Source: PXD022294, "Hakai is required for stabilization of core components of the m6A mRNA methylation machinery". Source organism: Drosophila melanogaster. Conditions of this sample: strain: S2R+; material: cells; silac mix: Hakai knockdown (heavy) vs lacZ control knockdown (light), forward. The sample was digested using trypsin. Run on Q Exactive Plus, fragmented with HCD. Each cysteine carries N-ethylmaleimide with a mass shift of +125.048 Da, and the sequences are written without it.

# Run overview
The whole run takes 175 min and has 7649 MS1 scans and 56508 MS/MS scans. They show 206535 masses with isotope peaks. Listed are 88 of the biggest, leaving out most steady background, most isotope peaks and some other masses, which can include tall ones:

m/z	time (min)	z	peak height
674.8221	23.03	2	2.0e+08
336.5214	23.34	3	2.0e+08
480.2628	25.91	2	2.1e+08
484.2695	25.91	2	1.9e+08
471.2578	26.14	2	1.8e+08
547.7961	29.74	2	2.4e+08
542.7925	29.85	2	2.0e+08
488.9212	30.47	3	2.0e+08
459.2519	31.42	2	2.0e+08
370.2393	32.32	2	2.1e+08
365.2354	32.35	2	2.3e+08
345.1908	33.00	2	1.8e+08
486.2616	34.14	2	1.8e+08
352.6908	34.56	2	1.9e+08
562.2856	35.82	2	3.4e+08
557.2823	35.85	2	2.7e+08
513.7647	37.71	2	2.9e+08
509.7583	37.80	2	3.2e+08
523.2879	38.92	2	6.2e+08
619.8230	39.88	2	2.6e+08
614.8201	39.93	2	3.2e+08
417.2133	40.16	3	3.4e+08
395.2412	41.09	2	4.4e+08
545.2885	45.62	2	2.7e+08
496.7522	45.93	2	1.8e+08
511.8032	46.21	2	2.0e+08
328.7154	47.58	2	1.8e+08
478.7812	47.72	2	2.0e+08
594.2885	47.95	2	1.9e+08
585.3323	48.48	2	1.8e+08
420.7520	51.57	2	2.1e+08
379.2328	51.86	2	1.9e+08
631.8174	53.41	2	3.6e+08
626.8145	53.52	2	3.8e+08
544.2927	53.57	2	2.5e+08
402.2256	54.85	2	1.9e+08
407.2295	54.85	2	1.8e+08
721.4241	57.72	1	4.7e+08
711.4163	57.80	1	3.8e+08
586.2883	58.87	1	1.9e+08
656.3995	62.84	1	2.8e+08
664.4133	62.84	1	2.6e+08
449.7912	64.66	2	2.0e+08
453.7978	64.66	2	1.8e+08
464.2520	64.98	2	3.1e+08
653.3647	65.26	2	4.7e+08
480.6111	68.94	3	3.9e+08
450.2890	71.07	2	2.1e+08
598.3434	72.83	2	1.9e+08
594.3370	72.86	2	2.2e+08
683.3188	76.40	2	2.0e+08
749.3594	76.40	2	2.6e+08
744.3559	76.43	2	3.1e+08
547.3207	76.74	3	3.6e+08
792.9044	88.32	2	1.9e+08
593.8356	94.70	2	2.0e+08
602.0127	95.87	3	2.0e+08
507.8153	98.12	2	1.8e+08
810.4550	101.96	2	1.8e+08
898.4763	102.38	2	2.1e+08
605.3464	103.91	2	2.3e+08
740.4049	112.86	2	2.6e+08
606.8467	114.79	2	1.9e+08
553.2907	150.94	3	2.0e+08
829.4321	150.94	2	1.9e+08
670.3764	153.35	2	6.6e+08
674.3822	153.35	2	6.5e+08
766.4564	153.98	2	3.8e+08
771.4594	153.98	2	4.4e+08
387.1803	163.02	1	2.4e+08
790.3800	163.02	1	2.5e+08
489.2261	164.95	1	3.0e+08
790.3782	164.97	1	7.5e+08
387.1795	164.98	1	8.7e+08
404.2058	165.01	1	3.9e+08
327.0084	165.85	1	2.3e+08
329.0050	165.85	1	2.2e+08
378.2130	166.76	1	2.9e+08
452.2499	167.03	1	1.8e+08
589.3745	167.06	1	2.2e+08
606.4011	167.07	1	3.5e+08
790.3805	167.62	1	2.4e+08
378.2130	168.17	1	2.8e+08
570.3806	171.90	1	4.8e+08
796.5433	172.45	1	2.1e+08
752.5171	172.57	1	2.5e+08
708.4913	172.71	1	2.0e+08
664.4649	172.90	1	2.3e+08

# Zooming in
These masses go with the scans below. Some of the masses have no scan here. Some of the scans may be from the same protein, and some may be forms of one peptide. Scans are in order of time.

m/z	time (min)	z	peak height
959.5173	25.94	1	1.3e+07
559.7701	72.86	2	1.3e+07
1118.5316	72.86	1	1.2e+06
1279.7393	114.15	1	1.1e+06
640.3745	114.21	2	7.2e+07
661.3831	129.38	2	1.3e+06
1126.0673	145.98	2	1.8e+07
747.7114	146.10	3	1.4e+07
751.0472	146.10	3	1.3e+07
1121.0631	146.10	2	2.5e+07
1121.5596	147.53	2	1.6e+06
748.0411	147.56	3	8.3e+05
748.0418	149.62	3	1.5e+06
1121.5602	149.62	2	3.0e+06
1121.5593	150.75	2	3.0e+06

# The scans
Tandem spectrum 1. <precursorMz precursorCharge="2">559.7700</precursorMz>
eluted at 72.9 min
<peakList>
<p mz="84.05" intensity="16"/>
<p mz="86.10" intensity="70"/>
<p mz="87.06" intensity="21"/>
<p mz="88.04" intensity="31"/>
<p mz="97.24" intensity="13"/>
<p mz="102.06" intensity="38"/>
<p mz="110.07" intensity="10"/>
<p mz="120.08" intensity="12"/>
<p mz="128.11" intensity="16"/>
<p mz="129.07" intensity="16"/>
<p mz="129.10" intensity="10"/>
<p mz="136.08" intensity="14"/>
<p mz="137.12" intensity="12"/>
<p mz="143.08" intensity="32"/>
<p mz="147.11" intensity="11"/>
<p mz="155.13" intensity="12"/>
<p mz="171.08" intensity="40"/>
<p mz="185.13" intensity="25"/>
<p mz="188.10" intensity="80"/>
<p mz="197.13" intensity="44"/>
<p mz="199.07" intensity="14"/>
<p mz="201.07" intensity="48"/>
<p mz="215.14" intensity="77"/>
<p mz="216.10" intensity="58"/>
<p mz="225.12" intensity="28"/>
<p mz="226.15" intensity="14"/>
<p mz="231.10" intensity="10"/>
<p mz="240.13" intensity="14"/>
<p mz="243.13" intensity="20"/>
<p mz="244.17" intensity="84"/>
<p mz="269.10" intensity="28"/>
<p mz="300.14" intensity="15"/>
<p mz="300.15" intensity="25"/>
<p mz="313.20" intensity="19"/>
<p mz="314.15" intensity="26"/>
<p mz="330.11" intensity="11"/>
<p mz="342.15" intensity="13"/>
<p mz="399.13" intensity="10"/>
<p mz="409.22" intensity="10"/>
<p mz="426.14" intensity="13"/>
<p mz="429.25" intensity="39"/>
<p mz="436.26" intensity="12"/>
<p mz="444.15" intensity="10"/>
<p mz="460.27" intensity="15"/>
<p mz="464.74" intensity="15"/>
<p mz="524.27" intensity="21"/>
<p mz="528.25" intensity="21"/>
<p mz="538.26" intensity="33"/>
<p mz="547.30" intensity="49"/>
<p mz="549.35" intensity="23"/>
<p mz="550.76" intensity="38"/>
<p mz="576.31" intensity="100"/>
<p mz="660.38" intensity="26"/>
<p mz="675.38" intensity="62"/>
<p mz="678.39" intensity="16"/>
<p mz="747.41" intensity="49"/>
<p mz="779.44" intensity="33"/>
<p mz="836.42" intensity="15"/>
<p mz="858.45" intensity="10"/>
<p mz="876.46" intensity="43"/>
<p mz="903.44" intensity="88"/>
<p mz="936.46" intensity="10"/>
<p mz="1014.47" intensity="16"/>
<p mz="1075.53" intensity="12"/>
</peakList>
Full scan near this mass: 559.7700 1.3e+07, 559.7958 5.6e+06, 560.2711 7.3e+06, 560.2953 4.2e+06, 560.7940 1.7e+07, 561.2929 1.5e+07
Peak annotations:
| m/z | ion |
|---|---|
| 87.06 | a1 |
| 120.08 | imm F |
| 129.10 | y1-H2O |
| 147.11 | y1 |
| 188.10 | a2 |
| 199.07 | b2-NH3 |
| 216.10 | b2 |
| 226.15 | y2-H2O |
| 244.17 | y2 |
| 426.14 | b3-H2O |
| 429.25 | y5 |
| 444.15 | b3 |
| 550.76 | precursor-H2O++ |
| 576.31 | y6 |
| 675.38 | y7 |
| 903.44 | y8 |
Candidate: NTCVFGGAPK
Match confidence: 99%
Source protein: ATP-dependent RNA helicase p62 (Rm62, P19109)

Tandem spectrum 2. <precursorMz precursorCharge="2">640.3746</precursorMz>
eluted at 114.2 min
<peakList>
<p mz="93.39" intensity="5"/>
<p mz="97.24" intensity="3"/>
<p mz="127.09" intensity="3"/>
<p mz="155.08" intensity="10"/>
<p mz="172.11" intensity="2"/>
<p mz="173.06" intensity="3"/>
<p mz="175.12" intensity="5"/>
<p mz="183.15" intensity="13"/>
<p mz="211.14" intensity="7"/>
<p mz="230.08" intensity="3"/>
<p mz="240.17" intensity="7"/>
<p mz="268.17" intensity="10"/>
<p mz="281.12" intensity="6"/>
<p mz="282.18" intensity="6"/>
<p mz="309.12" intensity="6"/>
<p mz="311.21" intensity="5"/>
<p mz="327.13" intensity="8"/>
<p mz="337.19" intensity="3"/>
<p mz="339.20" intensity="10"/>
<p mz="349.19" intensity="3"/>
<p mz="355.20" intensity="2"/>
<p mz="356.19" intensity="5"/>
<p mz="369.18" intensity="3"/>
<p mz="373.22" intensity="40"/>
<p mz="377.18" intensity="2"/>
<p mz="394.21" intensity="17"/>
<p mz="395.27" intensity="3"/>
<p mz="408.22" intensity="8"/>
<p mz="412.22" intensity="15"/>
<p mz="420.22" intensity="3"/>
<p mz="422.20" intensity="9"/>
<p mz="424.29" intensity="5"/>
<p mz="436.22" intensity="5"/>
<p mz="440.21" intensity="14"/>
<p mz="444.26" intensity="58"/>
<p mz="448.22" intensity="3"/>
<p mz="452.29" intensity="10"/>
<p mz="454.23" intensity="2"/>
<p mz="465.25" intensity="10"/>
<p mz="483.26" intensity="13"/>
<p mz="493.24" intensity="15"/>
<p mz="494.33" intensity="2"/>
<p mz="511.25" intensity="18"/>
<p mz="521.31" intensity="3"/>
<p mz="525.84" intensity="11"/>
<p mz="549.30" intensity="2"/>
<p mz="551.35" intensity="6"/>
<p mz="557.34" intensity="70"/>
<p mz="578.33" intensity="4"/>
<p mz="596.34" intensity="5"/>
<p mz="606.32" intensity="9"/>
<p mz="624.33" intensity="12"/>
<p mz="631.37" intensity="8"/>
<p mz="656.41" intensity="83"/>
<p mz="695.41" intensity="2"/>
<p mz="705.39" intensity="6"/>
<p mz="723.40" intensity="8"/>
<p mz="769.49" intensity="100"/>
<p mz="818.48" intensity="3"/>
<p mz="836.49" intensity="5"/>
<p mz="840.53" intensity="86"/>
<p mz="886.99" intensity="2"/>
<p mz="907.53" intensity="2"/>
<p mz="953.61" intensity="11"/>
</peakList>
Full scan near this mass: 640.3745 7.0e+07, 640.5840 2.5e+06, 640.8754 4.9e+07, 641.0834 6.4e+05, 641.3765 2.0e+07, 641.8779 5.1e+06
Peak annotations:
| m/z | ion |
|---|---|
| 127.09 | internal GP-CO |
| 155.08 | internal GP |
| 173.06 | b2 |
| 175.12 | y1 |
| 183.15 | internal PI-CO |
| 211.14 | internal PI |
| 230.08 | b3 |
| 268.17 | internal GPI |
| 282.18 | internal PIA |
| 309.12 | b4-H2O |
| 327.13 | b4 |
| 339.20 | internal GPIA |
| 356.19 | y3-NH3 |
| 373.22 | y3 |
| 395.27 | internal PIAL |
| 412.22 | a5 |
| 422.20 | b5-H2O |
| 440.21 | b5 |
| 444.26 | y4 |
| 483.26 | a6 |
| 493.24 | b6-H2O |
| 494.33 | internal PIALV |
| 511.25 | b6 |
| 525.84 | y10++ |
| 557.34 | y5 |
| 596.34 | a7 |
| 606.32 | b7-H2O |
| 624.33 | b7 |
| 631.37 | precursor-H2O++ |
| 656.41 | y6 |
| 695.41 | a8 |
| 705.39 | b8-H2O |
| 723.40 | b8 |
| 769.49 | y7 |
| 818.48 | b9-H2O |
| 836.49 | b9 |
| 840.53 | y8 |
| 907.53 | b10 |
| 953.61 | y9 |
Candidate: GDGPIALVLAPTR
Match confidence: 99%
Source protein: ATP-dependent RNA helicase p62 (Rm62, P19109)

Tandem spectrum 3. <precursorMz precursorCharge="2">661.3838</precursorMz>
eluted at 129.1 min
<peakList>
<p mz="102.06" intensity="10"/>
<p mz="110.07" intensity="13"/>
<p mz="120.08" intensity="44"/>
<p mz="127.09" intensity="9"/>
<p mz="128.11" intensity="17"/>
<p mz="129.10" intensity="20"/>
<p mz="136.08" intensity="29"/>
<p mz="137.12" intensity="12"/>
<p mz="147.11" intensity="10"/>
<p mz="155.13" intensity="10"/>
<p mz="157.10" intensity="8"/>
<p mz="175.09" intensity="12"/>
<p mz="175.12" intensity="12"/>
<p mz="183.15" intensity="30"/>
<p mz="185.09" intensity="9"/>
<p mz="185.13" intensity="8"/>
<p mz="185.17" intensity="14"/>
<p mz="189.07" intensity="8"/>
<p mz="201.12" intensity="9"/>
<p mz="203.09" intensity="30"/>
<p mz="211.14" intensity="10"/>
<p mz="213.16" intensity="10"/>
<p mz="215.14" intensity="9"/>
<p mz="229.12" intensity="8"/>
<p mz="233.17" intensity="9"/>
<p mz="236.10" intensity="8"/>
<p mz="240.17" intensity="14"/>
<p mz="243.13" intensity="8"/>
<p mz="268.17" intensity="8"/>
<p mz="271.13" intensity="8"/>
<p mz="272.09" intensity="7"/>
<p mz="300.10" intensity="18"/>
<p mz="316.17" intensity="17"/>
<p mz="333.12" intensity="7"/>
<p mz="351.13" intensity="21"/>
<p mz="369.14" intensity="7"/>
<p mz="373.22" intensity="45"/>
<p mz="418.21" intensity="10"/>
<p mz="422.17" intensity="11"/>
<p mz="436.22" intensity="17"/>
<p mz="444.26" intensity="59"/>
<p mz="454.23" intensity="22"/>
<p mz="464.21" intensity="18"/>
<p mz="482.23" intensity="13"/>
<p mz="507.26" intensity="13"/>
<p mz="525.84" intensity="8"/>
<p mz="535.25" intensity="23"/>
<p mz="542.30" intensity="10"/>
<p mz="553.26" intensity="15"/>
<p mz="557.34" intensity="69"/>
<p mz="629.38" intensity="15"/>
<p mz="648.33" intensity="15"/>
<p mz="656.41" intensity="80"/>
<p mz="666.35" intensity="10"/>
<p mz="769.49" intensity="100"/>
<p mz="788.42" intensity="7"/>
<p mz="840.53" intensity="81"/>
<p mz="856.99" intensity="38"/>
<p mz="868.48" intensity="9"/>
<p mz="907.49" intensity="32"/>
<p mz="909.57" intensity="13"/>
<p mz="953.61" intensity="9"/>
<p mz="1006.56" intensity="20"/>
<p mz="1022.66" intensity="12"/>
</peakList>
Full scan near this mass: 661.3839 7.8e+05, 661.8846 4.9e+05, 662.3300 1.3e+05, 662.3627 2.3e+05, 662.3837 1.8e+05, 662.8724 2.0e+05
Peak annotations:
| m/z | ion |
|---|---|
| 175.12 | y1 |
| 183.15 | internal PI-CO |
| 185.13 | internal IA |
| 185.17 | internal LV-CO |
| 211.14 | internal PI |
| 213.16 | internal LV |
| 268.17 | internal GPI |
| 272.09 | b3 |
| 351.13 | b4-H2O |
| 369.14 | b4 |
| 373.22 | y3 |
| 444.26 | y4 |
| 454.23 | a5 |
| 464.21 | b5-H2O |
| 482.23 | b5 |
| 525.84 | y10++ |
| 535.25 | b6-H2O |
| 553.26 | b6 |
| 557.34 | y5 |
| 648.33 | b7-H2O |
| 656.41 | y6 |
| 666.35 | b7 |
| 769.49 | y7 |
| 840.53 | y8 |
| 953.61 | y9 |
Candidate: [Acetyl]-GDGPIALVLAPTR
Match confidence: 40%
Source protein: ATP-dependent RNA helicase p62 (Rm62, P19109), if the peptide is right

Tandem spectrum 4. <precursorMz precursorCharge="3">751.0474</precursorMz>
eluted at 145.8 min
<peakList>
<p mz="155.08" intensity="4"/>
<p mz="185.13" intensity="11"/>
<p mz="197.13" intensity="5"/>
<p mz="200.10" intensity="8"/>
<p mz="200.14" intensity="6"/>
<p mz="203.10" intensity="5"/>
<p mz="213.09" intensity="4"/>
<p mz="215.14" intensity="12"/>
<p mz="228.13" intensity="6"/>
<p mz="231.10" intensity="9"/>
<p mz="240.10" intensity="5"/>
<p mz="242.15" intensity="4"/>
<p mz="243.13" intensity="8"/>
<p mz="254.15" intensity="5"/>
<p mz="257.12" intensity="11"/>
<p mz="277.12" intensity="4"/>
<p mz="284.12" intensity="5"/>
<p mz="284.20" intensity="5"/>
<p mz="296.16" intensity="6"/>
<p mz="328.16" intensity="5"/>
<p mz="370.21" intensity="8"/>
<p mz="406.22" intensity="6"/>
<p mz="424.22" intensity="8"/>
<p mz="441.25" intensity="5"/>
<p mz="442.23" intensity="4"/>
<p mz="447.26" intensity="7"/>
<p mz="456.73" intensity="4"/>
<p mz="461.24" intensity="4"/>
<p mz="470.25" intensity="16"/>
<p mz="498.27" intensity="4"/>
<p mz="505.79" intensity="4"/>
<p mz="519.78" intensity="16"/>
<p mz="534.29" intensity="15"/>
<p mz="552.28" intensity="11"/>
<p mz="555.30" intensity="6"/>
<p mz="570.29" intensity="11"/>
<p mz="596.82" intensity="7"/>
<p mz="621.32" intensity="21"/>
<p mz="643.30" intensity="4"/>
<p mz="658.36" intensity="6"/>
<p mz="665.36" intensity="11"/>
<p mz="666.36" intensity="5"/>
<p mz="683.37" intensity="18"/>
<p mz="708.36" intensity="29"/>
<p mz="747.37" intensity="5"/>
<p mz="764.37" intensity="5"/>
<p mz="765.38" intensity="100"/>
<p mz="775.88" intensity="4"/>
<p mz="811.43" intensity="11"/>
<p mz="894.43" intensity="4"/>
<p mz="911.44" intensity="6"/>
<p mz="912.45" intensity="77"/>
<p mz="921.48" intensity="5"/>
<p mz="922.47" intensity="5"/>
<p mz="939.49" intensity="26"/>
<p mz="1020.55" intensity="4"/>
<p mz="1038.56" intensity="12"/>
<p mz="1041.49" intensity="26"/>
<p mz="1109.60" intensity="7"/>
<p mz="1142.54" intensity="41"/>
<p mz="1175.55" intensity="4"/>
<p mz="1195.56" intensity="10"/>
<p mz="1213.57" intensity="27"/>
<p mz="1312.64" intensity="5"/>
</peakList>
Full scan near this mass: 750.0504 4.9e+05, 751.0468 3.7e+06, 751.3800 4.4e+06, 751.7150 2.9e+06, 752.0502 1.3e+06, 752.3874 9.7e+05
Peak annotations:
| m/z | ion |
|---|---|
| 185.13 | y1 |
| 200.10 | internal AQ |
| 200.14 | internal QV-CO |
| 203.10 | internal TE-CO |
| 213.09 | internal TE-H2O |
| 215.14 | a2 |
| 228.13 | internal QV |
| 231.10 | internal TE |
| 242.15 | internal QI |
| 243.13 | b2 |
| 257.12 | internal QQ |
| 277.12 | internal EF |
| 284.20 | y2 |
| 296.16 | b3-H2O |
| 328.16 | internal AQQ |
| 370.21 | internal QQI |
| 424.22 | b4-H2O |
| 441.25 | internal LAQQ |
| 442.23 | b4 |
| 447.26 | y3 |
| 456.73 | y8++ |
| 498.27 | internal QQIQ |
| 534.29 | y4 |
| 552.28 | b5-H2O |
| 570.29 | b5 |
| 621.32 | y5 |
| 665.36 | b6-H2O |
| 683.37 | b6 |
| 708.36 | y6 |
| 747.37 | y7-H2O |
| 765.38 | y7 |
| 775.88 | y14-H2O++ |
| 811.43 | b7 |
| 894.43 | y8-H2O |
| 912.45 | y8 |
| 921.48 | b8-H2O |
| 922.47 | b8-NH3 |
| 939.49 | b8 |
| 1020.55 | b9-H2O |
| 1038.56 | b9 |
| 1041.49 | y9 |
| 1109.60 | b10 |
| 1142.54 | y10 |
| 1195.56 | y11-H2O |
| 1213.57 | y11 |
| 1312.64 | y12 |
Candidate: ELAQQIQQVATEFGSSSYVR[Label:13C(6)15N(4)]
Match confidence: 99%
Source protein: ATP-dependent RNA helicase p62 (Rm62, P19109)

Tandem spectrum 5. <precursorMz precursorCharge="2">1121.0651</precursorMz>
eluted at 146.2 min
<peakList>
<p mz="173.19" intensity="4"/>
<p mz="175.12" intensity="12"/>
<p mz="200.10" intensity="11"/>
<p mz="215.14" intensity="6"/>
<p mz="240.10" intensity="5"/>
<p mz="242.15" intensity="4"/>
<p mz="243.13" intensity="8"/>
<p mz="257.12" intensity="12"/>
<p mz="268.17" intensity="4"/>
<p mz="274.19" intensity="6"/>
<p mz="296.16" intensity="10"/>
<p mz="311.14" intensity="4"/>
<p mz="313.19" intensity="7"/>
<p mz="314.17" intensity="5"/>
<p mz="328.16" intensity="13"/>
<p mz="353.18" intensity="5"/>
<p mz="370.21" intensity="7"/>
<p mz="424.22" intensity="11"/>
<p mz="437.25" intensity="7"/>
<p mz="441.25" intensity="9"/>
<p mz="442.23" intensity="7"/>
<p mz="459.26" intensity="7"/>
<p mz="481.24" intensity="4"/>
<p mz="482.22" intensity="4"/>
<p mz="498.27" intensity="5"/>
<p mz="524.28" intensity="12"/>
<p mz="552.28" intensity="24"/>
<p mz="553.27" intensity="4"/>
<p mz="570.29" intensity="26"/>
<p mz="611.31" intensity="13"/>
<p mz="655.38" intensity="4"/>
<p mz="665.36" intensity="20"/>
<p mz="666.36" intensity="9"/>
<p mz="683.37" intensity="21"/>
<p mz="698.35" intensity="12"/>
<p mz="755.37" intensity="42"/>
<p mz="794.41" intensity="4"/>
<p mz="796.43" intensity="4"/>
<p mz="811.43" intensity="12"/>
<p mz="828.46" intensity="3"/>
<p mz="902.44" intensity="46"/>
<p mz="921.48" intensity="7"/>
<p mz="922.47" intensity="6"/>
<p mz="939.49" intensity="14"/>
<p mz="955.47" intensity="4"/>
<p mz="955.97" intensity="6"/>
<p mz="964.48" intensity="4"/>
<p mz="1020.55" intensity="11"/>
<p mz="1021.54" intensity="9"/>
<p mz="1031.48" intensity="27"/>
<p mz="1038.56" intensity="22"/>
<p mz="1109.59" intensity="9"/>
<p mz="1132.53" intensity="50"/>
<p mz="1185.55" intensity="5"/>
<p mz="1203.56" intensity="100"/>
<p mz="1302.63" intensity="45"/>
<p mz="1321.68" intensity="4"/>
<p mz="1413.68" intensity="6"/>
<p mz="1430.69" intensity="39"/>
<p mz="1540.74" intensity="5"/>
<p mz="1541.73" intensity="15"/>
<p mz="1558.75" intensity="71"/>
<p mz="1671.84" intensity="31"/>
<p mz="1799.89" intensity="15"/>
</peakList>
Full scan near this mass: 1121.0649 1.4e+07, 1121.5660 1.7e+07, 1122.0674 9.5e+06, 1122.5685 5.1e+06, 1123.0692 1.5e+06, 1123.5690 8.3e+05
Relative to scan 4, the neutral mass is about 10.00 Da lighter. The peaks in common include that scan's b2, b4, b5, b6, b7, b8, b9 and b10. Moved by the same mass: scan 4's y1 to 175.12, y2 to 274.19, y3 to 437.25, y4 to 524.28, y5 to 611.31.
Peak annotations:
| m/z | ion |
|---|---|
| 175.12 | y1 |
| 200.10 | internal AQ |
| 215.14 | a2 |
| 242.15 | internal QI |
| 243.13 | b2 |
| 257.12 | internal QQ |
| 274.19 | y2 |
| 296.16 | b3-H2O |
| 313.19 | internal LAQ |
| 314.17 | b3 |
| 328.16 | internal AQQ |
| 370.21 | internal QQI |
| 424.22 | b4-H2O |
| 437.25 | y3 |
| 441.25 | internal LAQQ |
| 442.23 | b4 |
| 498.27 | internal QQIQ |
| 524.28 | y4 |
| 552.28 | b5-H2O |
| 553.27 | b5-NH3 |
| 570.29 | b5 |
| 611.31 | y5 |
| 655.38 | a6 |
| 665.36 | b6-H2O |
| 683.37 | b6 |
| 698.35 | y6 |
| 755.37 | y7 |
| 794.41 | b7-NH3 |
| 811.43 | b7 |
| 902.44 | y8 |
| 921.48 | b8-H2O |
| 922.47 | b8-NH3 |
| 939.49 | b8 |
| 955.47 | y17-H2O++ |
| 955.97 | y17-NH3++ |
| 964.48 | y17++ |
| 1020.55 | b9-H2O |
| 1021.54 | b9-NH3 |
| 1031.48 | y9 |
| 1038.56 | b9 |
| 1109.59 | b10 |
| 1132.53 | y10 |
| 1185.55 | y11-H2O |
| 1203.56 | y11 |
| 1302.63 | y12 |
| 1321.68 | b12-H2O |
| 1413.68 | y13-NH3 |
| 1430.69 | y13 |
| 1540.74 | y14-H2O |
| 1541.73 | y14-NH3 |
| 1558.75 | y14 |
| 1671.84 | y15 |
| 1799.89 | y16 |
Candidate: ELAQQIQQVATEFGSSSYVR
Match confidence: 99%
Source protein: ATP-dependent RNA helicase p62 (Rm62, P19109)

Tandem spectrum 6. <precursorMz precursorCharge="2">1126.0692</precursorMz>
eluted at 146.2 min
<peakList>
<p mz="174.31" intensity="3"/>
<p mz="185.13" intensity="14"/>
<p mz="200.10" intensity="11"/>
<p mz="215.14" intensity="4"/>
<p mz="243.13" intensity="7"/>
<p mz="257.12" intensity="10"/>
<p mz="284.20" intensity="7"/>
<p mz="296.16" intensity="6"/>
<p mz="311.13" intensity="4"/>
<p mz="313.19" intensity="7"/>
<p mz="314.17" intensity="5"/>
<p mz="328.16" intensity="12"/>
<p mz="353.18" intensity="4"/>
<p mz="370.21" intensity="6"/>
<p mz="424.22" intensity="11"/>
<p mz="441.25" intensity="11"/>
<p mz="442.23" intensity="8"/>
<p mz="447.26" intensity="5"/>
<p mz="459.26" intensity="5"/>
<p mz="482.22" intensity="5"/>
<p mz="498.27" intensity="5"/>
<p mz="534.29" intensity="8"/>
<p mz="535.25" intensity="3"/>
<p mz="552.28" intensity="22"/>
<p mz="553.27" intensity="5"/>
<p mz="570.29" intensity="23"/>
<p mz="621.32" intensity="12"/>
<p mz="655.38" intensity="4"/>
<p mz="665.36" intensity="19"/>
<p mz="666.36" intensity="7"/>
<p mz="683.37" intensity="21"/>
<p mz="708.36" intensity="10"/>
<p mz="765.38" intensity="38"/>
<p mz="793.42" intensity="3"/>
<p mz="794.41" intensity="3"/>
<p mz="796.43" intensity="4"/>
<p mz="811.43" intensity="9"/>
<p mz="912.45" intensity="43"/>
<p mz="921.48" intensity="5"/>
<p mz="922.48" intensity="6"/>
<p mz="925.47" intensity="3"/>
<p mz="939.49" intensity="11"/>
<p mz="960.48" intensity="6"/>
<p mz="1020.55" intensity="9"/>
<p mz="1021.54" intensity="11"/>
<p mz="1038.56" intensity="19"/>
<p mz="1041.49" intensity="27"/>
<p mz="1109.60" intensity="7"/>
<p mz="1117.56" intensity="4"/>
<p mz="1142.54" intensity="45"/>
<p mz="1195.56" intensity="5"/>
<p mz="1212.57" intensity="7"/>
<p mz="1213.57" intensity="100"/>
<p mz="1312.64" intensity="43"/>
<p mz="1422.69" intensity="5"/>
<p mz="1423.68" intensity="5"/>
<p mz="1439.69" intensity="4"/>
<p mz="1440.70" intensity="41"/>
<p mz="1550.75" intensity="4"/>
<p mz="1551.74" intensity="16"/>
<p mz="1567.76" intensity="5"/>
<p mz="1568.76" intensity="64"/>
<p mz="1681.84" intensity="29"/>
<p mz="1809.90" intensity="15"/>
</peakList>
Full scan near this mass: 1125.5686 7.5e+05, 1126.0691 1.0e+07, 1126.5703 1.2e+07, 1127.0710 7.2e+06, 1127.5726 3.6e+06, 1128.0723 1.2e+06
Same neutral mass as scan 4, at another charge and at about the same time. Recurring here: scan 4's y5, y6, y7, y8, y9, y10, y11 and y12.
Peak annotations:
| m/z | ion |
|---|---|
| 185.13 | y1 |
| 200.10 | internal AQ |
| 215.14 | a2 |
| 243.13 | b2 |
| 257.12 | internal QQ |
| 284.20 | y2 |
| 296.16 | b3-H2O |
| 313.19 | internal LAQ |
| 314.17 | b3 |
| 328.16 | internal AQQ |
| 370.21 | internal QQI |
| 424.22 | b4-H2O |
| 441.25 | internal LAQQ |
| 442.23 | b4 |
| 447.26 | y3 |
| 498.27 | internal QQIQ |
| 534.29 | y4 |
| 552.28 | b5-H2O |
| 553.27 | b5-NH3 |
| 570.29 | b5 |
| 621.32 | y5 |
| 655.38 | a6 |
| 665.36 | b6-H2O |
| 683.37 | b6 |
| 708.36 | y6 |
| 765.38 | y7 |
| 793.42 | b7-H2O |
| 794.41 | b7-NH3 |
| 811.43 | b7 |
| 912.45 | y8 |
| 921.48 | b8-H2O |
| 922.48 | b8-H2O M+1 |
| 939.49 | b8 |
| 960.48 | y17-H2O++ |
| 1020.55 | b9-H2O |
| 1021.54 | b9-NH3 |
| 1038.56 | b9 |
| 1041.49 | y9 |
| 1109.60 | b10 |
| 1117.56 | precursor-NH3++ |
| 1142.54 | y10 |
| 1195.56 | y11-H2O |
| 1213.57 | y11 |
| 1312.64 | y12 |
| 1422.69 | y13-H2O |
| 1423.68 | y13-NH3 |
| 1440.70 | y13 |
| 1550.75 | y14-H2O |
| 1551.74 | y14-NH3 |
| 1568.76 | y14 |
| 1681.84 | y15 |
| 1809.90 | y16 |
Candidate: ELAQQIQQVATEFGSSSYVR[Label:13C(6)15N(4)]
Match confidence: 99%
Source protein: ATP-dependent RNA helicase p62 (Rm62, P19109)

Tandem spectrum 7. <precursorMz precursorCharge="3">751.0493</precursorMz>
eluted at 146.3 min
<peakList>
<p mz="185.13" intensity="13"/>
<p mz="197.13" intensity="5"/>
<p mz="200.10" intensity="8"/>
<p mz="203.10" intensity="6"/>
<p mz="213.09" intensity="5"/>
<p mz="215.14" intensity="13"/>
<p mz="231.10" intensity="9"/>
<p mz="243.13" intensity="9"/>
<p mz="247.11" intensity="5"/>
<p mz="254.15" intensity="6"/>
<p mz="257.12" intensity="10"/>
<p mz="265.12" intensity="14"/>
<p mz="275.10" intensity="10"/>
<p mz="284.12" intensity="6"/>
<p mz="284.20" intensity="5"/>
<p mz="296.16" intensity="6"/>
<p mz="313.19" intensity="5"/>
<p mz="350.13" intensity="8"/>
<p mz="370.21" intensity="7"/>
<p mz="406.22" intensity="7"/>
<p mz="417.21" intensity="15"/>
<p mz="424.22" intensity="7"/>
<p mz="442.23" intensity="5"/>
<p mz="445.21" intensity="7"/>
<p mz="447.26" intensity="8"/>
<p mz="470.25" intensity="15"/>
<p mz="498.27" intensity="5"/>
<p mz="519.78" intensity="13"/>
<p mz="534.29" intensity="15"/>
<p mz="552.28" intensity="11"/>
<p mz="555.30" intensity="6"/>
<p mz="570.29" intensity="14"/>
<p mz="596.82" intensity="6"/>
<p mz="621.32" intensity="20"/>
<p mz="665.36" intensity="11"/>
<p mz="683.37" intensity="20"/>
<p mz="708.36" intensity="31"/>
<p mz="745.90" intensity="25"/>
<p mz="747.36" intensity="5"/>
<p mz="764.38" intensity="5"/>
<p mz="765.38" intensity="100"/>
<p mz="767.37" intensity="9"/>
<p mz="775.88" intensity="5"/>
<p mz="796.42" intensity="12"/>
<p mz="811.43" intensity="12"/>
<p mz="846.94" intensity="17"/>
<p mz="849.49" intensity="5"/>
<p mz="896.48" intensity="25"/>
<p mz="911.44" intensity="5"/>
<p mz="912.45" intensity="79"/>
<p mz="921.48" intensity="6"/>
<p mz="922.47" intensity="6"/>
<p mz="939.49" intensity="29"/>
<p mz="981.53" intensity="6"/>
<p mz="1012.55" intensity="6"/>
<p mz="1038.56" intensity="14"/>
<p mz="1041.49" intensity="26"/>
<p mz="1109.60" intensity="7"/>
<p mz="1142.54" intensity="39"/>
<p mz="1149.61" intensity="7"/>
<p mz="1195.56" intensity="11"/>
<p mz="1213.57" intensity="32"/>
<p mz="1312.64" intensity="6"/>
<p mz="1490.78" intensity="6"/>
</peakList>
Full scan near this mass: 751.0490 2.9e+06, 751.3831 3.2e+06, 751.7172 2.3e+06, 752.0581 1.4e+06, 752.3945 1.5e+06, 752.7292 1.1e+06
Same neutral mass as scan 6, in a different charge state and at about the same time. Shared peaks include that scan's y5, y6, y7, y8, y9, y10, y11 and y12.
Peak annotations:
| m/z | ion |
|---|---|
| 185.13 | y1 |
| 200.10 | internal AQ |
| 203.10 | internal TE-CO |
| 213.09 | internal TE-H2O |
| 215.14 | a2 |
| 231.10 | internal TE |
| 243.13 | b2 |
| 257.12 | internal QQ |
| 284.20 | y2 |
| 296.16 | b3-H2O |
| 313.19 | internal LAQ |
| 370.21 | internal QQI |
| 424.22 | b4-H2O |
| 442.23 | b4 |
| 447.26 | y3 |
| 498.27 | internal QQIQ |
| 534.29 | y4 |
| 552.28 | b5-H2O |
| 570.29 | b5 |
| 621.32 | y5 |
| 665.36 | b6-H2O |
| 683.37 | b6 |
| 708.36 | y6 |
| 747.36 | y7-H2O |
| 765.38 | y7 |
| 775.88 | y14-H2O++ |
| 811.43 | b7 |
| 912.45 | y8 |
| 921.48 | b8-H2O |
| 922.47 | b8-NH3 |
| 939.49 | b8 |
| 1038.56 | b9 |
| 1041.49 | y9 |
| 1109.60 | b10 |
| 1142.54 | y10 |
| 1195.56 | y11-H2O |
| 1213.57 | y11 |
| 1312.64 | y12 |
Candidate: ELAQQIQQVATEFGSSSYVR[Label:13C(6)15N(4)]
Match confidence: 99%
Source protein: ATP-dependent RNA helicase p62 (Rm62, P19109)

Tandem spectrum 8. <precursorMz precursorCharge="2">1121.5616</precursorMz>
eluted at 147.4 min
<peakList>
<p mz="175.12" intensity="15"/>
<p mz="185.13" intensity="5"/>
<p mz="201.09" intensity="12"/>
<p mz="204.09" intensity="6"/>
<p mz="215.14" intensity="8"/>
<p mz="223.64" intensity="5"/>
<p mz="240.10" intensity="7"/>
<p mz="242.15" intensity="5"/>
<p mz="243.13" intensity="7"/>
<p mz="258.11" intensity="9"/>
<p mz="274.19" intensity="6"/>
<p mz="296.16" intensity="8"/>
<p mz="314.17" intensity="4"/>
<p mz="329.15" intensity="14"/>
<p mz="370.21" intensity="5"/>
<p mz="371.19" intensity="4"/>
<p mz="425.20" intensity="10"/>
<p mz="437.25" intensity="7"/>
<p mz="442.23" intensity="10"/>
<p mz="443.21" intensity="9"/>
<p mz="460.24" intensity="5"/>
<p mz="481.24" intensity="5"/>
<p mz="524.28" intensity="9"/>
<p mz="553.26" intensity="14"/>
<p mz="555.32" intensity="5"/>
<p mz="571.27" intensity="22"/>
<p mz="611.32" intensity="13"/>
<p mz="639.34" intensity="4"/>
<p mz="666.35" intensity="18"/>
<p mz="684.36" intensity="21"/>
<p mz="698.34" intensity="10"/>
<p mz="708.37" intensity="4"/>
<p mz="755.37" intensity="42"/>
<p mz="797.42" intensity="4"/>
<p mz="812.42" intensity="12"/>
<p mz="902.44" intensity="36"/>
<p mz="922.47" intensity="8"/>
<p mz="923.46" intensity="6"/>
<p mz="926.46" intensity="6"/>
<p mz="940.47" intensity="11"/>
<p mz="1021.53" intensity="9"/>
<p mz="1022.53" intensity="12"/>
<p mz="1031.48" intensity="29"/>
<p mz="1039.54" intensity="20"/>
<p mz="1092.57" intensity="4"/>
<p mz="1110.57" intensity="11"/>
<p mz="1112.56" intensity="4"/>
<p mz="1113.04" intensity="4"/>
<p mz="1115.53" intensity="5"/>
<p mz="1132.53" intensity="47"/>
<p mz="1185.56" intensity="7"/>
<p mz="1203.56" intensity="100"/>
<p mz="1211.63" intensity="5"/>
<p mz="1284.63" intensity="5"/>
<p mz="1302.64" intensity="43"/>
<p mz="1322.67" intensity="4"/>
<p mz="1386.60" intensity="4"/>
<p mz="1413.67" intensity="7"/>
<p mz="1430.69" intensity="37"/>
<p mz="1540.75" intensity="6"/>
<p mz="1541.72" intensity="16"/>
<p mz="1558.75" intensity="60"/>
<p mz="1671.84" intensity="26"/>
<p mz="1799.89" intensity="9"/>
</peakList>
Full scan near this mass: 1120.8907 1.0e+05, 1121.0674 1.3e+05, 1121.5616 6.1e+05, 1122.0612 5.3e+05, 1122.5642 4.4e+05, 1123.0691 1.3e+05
Relative to scan 5, the neutral mass is about 0.99 Da heavier. Recurring here: that scan's y9, y10, y11, y12, y13, y14, y15 and y16. Moved by the same mass: scan 5's b4 to 443.21, b5 to 571.27, b6 to 684.36, b7 to 812.42, b8 to 940.47.
Peak annotations:
| m/z | ion |
|---|---|
| 175.12 | y1 |
| 185.13 | internal LA |
| 201.09 | internal AQ[Deamidated] |
| 215.14 | a2 |
| 242.15 | internal QI |
| 243.13 | b2 |
| 258.11 | internal Q[Deamidated]Q |
| 274.19 | y2 |
| 296.16 | b3-H2O |
| 314.17 | b3 |
| 329.15 | internal AQ[Deamidated]Q |
| 370.21 | internal QIQ |
| 371.19 | internal Q[Deamidated]QI |
| 425.20 | b4-H2O |
| 437.25 | y3 |
| 442.23 | internal LAQ[Deamidated]Q |
| 443.21 | b4 |
| 524.28 | y4 |
| 553.26 | b5-H2O |
| 571.27 | b5 |
| 611.32 | y5 |
| 666.35 | b6-H2O |
| 684.36 | b6 |
| 698.34 | y6 |
| 755.37 | y7 |
| 812.42 | b7 |
| 902.44 | y8 |
| 922.47 | b8-H2O |
| 940.47 | b8 |
| 1021.53 | b9-H2O |
| 1022.53 | b9-NH3 |
| 1031.48 | y9 |
| 1039.54 | b9 |
| 1092.57 | b10-H2O |
| 1110.57 | b10 |
| 1112.56 | precursor-H2O++ |
| 1113.04 | precursor-NH3++ |
| 1132.53 | y10 |
| 1185.56 | y11-H2O |
| 1203.56 | y11 |
| 1211.63 | b11 |
| 1284.63 | y12-H2O |
| 1302.64 | y12 |
| 1322.67 | b12-H2O |
| 1413.67 | y13-NH3 |
| 1430.69 | y13 |
| 1540.75 | y14-H2O |
| 1541.72 | y14-NH3 |
| 1558.75 | y14 |
| 1671.84 | y15 |
| 1799.89 | y16 |
Candidate: ELAQ[Deamidated]QIQQVATEFGSSSYVR
Match confidence: 98%
Source protein: ATP-dependent RNA helicase p62 (Rm62, P19109)

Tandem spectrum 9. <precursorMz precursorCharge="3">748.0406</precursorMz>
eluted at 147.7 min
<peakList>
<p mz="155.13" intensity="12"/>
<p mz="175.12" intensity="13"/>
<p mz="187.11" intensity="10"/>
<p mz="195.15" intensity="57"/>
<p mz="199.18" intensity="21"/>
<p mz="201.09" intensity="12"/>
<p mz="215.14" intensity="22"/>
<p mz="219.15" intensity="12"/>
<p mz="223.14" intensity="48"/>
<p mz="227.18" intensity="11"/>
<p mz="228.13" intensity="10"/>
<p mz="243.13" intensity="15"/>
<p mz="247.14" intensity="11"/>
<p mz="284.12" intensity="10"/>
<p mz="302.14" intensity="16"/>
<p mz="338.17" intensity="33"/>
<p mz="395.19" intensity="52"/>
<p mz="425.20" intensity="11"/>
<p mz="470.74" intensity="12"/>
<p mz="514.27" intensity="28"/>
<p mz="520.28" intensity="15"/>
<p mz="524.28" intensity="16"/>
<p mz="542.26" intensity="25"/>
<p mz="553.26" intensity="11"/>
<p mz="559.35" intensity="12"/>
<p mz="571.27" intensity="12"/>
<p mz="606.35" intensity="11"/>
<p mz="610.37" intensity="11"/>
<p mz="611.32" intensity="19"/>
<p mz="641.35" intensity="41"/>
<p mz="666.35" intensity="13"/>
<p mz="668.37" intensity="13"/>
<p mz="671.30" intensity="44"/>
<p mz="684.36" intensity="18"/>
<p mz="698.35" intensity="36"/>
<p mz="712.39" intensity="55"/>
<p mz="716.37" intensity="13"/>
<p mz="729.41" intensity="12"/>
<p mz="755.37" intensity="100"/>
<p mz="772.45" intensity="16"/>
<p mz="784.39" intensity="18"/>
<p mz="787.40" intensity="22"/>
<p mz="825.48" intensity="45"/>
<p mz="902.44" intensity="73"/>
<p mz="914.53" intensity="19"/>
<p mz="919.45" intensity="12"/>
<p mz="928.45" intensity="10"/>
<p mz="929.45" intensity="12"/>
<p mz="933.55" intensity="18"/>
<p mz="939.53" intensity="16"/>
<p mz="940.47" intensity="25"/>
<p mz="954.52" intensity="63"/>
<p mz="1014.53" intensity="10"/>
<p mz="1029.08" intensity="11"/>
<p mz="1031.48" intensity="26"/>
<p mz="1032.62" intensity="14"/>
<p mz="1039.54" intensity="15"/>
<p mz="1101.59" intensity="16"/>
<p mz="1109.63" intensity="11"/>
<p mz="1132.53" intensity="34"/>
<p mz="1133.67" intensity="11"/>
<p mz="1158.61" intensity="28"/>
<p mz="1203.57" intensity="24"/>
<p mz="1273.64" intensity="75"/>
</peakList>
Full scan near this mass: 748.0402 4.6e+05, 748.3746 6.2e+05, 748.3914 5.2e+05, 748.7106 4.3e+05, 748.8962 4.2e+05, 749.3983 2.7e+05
The same neutral mass as scan 8, at another charge and at about the same time. Recurring here: scan 8's y4, y5, y6, y7, y8, y9, y10 and y11.
Peak annotations:
| m/z | ion |
|---|---|
| 175.12 | y1 |
| 215.14 | a2 |
| 243.13 | b2 |
| 284.12 | internal ATE-H2O |
| 302.14 | internal ATE |
| 425.20 | b4-H2O |
| 524.28 | y4 |
| 553.26 | b5-H2O |
| 571.27 | b5 |
| 611.32 | y5 |
| 666.35 | b6-H2O |
| 684.36 | b6 |
| 698.35 | y6 |
| 755.37 | y7 |
| 902.44 | y8 |
| 940.47 | b8 |
| 1031.48 | y9 |
| 1039.54 | b9 |
| 1132.53 | y10 |
| 1203.57 | y11 |
Candidate: ELAQ[Deamidated]QIQQVATEFGSSSYVR
Match confidence: 80%
Close rivals: ELAQQ[Deamidated]IQQVATEFGSSSYVR, 15%
Positional isomers that this scan does not fully resolve.
Source protein: ATP-dependent RNA helicase p62 (Rm62, P19109)

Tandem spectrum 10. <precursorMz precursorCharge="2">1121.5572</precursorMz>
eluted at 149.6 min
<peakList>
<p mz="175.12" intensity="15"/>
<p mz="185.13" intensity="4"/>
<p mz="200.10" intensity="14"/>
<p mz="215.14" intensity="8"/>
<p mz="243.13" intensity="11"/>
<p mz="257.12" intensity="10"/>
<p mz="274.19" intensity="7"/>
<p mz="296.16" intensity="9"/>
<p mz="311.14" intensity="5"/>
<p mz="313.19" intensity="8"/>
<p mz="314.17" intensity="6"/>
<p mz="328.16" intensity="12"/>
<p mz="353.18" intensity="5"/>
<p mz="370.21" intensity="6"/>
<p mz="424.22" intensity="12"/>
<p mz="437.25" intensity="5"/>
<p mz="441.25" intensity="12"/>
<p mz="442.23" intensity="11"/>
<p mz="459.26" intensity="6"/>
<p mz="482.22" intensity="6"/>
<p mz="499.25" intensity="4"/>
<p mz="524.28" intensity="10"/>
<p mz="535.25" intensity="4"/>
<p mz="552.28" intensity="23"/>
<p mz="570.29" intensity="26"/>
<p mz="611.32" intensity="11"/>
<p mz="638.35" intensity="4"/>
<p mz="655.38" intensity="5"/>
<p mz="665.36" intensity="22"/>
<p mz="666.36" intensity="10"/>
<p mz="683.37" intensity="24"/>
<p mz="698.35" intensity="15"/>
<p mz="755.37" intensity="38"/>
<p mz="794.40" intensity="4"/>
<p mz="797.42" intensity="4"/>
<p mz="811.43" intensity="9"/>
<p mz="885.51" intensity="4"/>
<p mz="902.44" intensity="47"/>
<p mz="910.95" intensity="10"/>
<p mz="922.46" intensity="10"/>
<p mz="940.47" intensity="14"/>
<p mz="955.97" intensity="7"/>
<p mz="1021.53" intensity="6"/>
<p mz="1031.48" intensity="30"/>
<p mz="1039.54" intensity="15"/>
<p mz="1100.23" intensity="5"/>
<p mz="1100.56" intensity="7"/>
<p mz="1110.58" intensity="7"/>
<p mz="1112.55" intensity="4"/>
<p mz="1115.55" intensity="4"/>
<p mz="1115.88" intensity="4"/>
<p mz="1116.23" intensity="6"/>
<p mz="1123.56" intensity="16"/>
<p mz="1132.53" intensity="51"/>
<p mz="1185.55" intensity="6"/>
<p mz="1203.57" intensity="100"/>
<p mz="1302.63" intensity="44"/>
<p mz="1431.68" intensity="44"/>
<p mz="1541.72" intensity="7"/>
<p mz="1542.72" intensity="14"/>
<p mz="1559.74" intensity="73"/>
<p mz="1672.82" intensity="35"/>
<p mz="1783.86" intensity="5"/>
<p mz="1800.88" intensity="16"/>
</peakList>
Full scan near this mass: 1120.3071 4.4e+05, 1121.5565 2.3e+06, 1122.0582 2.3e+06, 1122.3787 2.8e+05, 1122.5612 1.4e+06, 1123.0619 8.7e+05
Same precursor as scan 8, but 2 min later. A modification may sit on another residue here, which would move the fragments between the two sites. Shared peaks include scan 8's y5, y6, y7, y8, y9, y10, y11 and y12.
Peak annotations:
| m/z | ion |
|---|---|
| 175.12 | y1 |
| 185.13 | internal LA |
| 200.10 | internal AQ |
| 215.14 | a2 |
| 243.13 | b2 |
| 257.12 | internal QQ |
| 274.19 | y2 |
| 296.16 | b3-H2O |
| 313.19 | internal LAQ |
| 314.17 | b3 |
| 328.16 | internal AQQ |
| 370.21 | internal QQI |
| 424.22 | b4-H2O |
| 437.25 | y3 |
| 441.25 | internal LAQQ |
| 442.23 | b4 |
| 499.25 | internal QIQQ[Deamidated] |
| 524.28 | y4 |
| 552.28 | b5-H2O |
| 570.29 | b5 |
| 611.32 | y5 |
| 655.38 | a6 |
| 665.36 | b6-H2O |
| 683.37 | b6 |
| 698.35 | y6 |
| 755.37 | y7 |
| 794.40 | b7-NH3 |
| 811.43 | b7 |
| 902.44 | y8 |
| 922.46 | b8-H2O |
| 940.47 | b8 |
| 955.97 | y17-H2O++ |
| 1021.53 | b9-H2O |
| 1031.48 | y9 |
| 1039.54 | b9 |
| 1110.58 | b10 |
| 1112.55 | precursor-H2O++ |
| 1132.53 | y10 |
| 1185.55 | y11-H2O |
| 1203.57 | y11 |
| 1302.63 | y12 |
| 1431.68 | y13 |
| 1541.72 | y14-H2O |
| 1542.72 | y14-NH3 |
| 1559.74 | y14 |
| 1672.82 | y15 |
| 1783.86 | y16-NH3 |
| 1800.88 | y16 |
Candidate: ELAQQIQQ[Deamidated]VATEFGSSSYVR
Match confidence: 99%
Source protein: ATP-dependent RNA helicase p62 (Rm62, P19109)

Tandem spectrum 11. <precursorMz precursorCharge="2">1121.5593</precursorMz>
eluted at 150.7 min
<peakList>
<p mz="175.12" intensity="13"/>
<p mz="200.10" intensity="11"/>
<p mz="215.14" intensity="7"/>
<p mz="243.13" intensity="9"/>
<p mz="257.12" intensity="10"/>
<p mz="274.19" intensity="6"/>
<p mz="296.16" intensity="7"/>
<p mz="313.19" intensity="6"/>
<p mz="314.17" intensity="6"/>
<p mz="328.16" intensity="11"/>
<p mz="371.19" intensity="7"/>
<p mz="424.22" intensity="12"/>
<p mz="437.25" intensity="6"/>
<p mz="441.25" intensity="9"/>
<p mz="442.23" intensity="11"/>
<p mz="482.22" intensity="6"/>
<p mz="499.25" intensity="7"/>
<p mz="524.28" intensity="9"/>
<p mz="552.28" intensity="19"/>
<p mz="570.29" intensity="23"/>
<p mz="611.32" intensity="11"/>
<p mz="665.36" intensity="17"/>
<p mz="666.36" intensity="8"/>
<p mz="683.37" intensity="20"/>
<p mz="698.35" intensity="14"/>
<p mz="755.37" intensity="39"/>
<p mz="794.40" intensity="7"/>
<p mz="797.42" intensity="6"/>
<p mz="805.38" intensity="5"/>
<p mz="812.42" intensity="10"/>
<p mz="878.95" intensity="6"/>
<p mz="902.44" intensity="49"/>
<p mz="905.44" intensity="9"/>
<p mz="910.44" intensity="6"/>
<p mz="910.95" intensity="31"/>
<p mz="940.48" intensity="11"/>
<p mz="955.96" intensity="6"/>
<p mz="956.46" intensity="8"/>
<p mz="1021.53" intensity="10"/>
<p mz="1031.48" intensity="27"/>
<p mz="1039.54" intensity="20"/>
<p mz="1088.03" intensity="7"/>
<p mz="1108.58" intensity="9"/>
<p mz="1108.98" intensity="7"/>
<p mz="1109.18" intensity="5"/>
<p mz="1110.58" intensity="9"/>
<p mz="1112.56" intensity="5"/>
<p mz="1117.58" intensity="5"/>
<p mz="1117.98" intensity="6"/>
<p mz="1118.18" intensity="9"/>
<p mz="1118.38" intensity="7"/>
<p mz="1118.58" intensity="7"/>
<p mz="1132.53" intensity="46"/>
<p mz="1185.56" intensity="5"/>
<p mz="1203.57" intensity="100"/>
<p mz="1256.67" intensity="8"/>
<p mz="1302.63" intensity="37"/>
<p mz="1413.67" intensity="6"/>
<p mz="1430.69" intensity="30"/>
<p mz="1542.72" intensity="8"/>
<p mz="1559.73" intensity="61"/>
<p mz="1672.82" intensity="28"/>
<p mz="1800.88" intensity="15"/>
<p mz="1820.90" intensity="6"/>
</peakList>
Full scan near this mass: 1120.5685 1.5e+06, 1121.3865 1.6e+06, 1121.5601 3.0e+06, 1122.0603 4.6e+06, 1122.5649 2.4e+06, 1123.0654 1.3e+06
The same precursor as scan 10. A modification may sit on another residue here, which would move the fragments between the two sites. Recurring here: scan 10's y8, y9, y10, y11, y12, y14, y15 and y16.
Peak annotations:
| m/z | ion |
|---|---|
| 175.12 | y1 |
| 200.10 | internal AQ |
| 215.14 | a2 |
| 243.13 | b2 |
| 257.12 | internal QQ |
| 274.19 | y2 |
| 296.16 | b3-H2O |
| 313.19 | internal LAQ |
| 314.17 | b3 |
| 328.16 | internal AQQ |
| 371.19 | internal QIQ[Deamidated] |
| 424.22 | b4-H2O |
| 437.25 | y3 |
| 441.25 | internal LAQQ |
| 442.23 | b4 |
| 499.25 | internal QQIQ[Deamidated] |
| 524.28 | y4 |
| 552.28 | b5-H2O |
| 570.29 | b5 |
| 611.32 | y5 |
| 665.36 | b6-H2O |
| 683.37 | b6 |
| 698.35 | y6 |
| 755.37 | y7 |
| 794.40 | b7-H2O |
| 812.42 | b7 |
| 902.44 | y8 |
| 940.48 | b8 |
| 955.96 | y17-H2O++ |
| 956.46 | y17-NH3++ |
| 1021.53 | b9-H2O |
| 1031.48 | y9 |
| 1039.54 | b9 |
| 1110.58 | b10 |
| 1132.53 | y10 |
| 1185.56 | y11-H2O |
| 1203.57 | y11 |
| 1302.63 | y12 |
| 1413.67 | y13-NH3 |
| 1430.69 | y13 |
| 1542.72 | y14-NH3 |
| 1559.73 | y14 |
| 1672.82 | y15 |
| 1800.88 | y16 |
Candidate: ELAQQIQ[Deamidated]QVATEFGSSSYVR
Match confidence: 99%
Source protein: ATP-dependent RNA helicase p62 (Rm62, P19109)

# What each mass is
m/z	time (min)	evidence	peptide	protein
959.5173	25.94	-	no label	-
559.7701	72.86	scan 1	NTCVFGGAPK	Rm62
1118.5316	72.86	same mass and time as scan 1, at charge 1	NTCVFGGAPK	Rm62
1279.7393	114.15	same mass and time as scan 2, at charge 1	GDGPIALVLAPTR	Rm62
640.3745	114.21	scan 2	GDGPIALVLAPTR	Rm62
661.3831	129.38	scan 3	[Acetyl]-GDGPIALVLAPTR (only a guess)	Rm62, if the peptide is right
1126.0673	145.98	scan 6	ELAQQIQQVATEFGSSSYVR[Label:13C(6)15N(4)]	Rm62
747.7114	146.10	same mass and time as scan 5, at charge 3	ELAQQIQQVATEFGSSSYVR	Rm62
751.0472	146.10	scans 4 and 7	ELAQQIQQVATEFGSSSYVR[Label:13C(6)15N(4)]	Rm62
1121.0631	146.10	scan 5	ELAQQIQQVATEFGSSSYVR	Rm62
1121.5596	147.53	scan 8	ELAQ[Deamidated]QIQQVATEFGSSSYVR	Rm62
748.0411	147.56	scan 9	ELAQ[Deamidated]QIQQVATEFGSSSYVR (site uncertain)	Rm62
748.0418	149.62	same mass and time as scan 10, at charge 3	ELAQQIQQ[Deamidated]VATEFGSSSYVR	Rm62
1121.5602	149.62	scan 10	ELAQQIQQ[Deamidated]VATEFGSSSYVR	Rm62
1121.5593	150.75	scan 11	ELAQQIQ[Deamidated]QVATEFGSSSYVR	Rm62

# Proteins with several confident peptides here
- Scans 1, 2, 4, 5, 6, 7, 8, 9, 10 and 11: 3 peptides of ATP-dependent RNA helicase p62 (Rm62, P19109). These scans cover residues 352-394 of its 719 residues. Scan 3 may belong here too.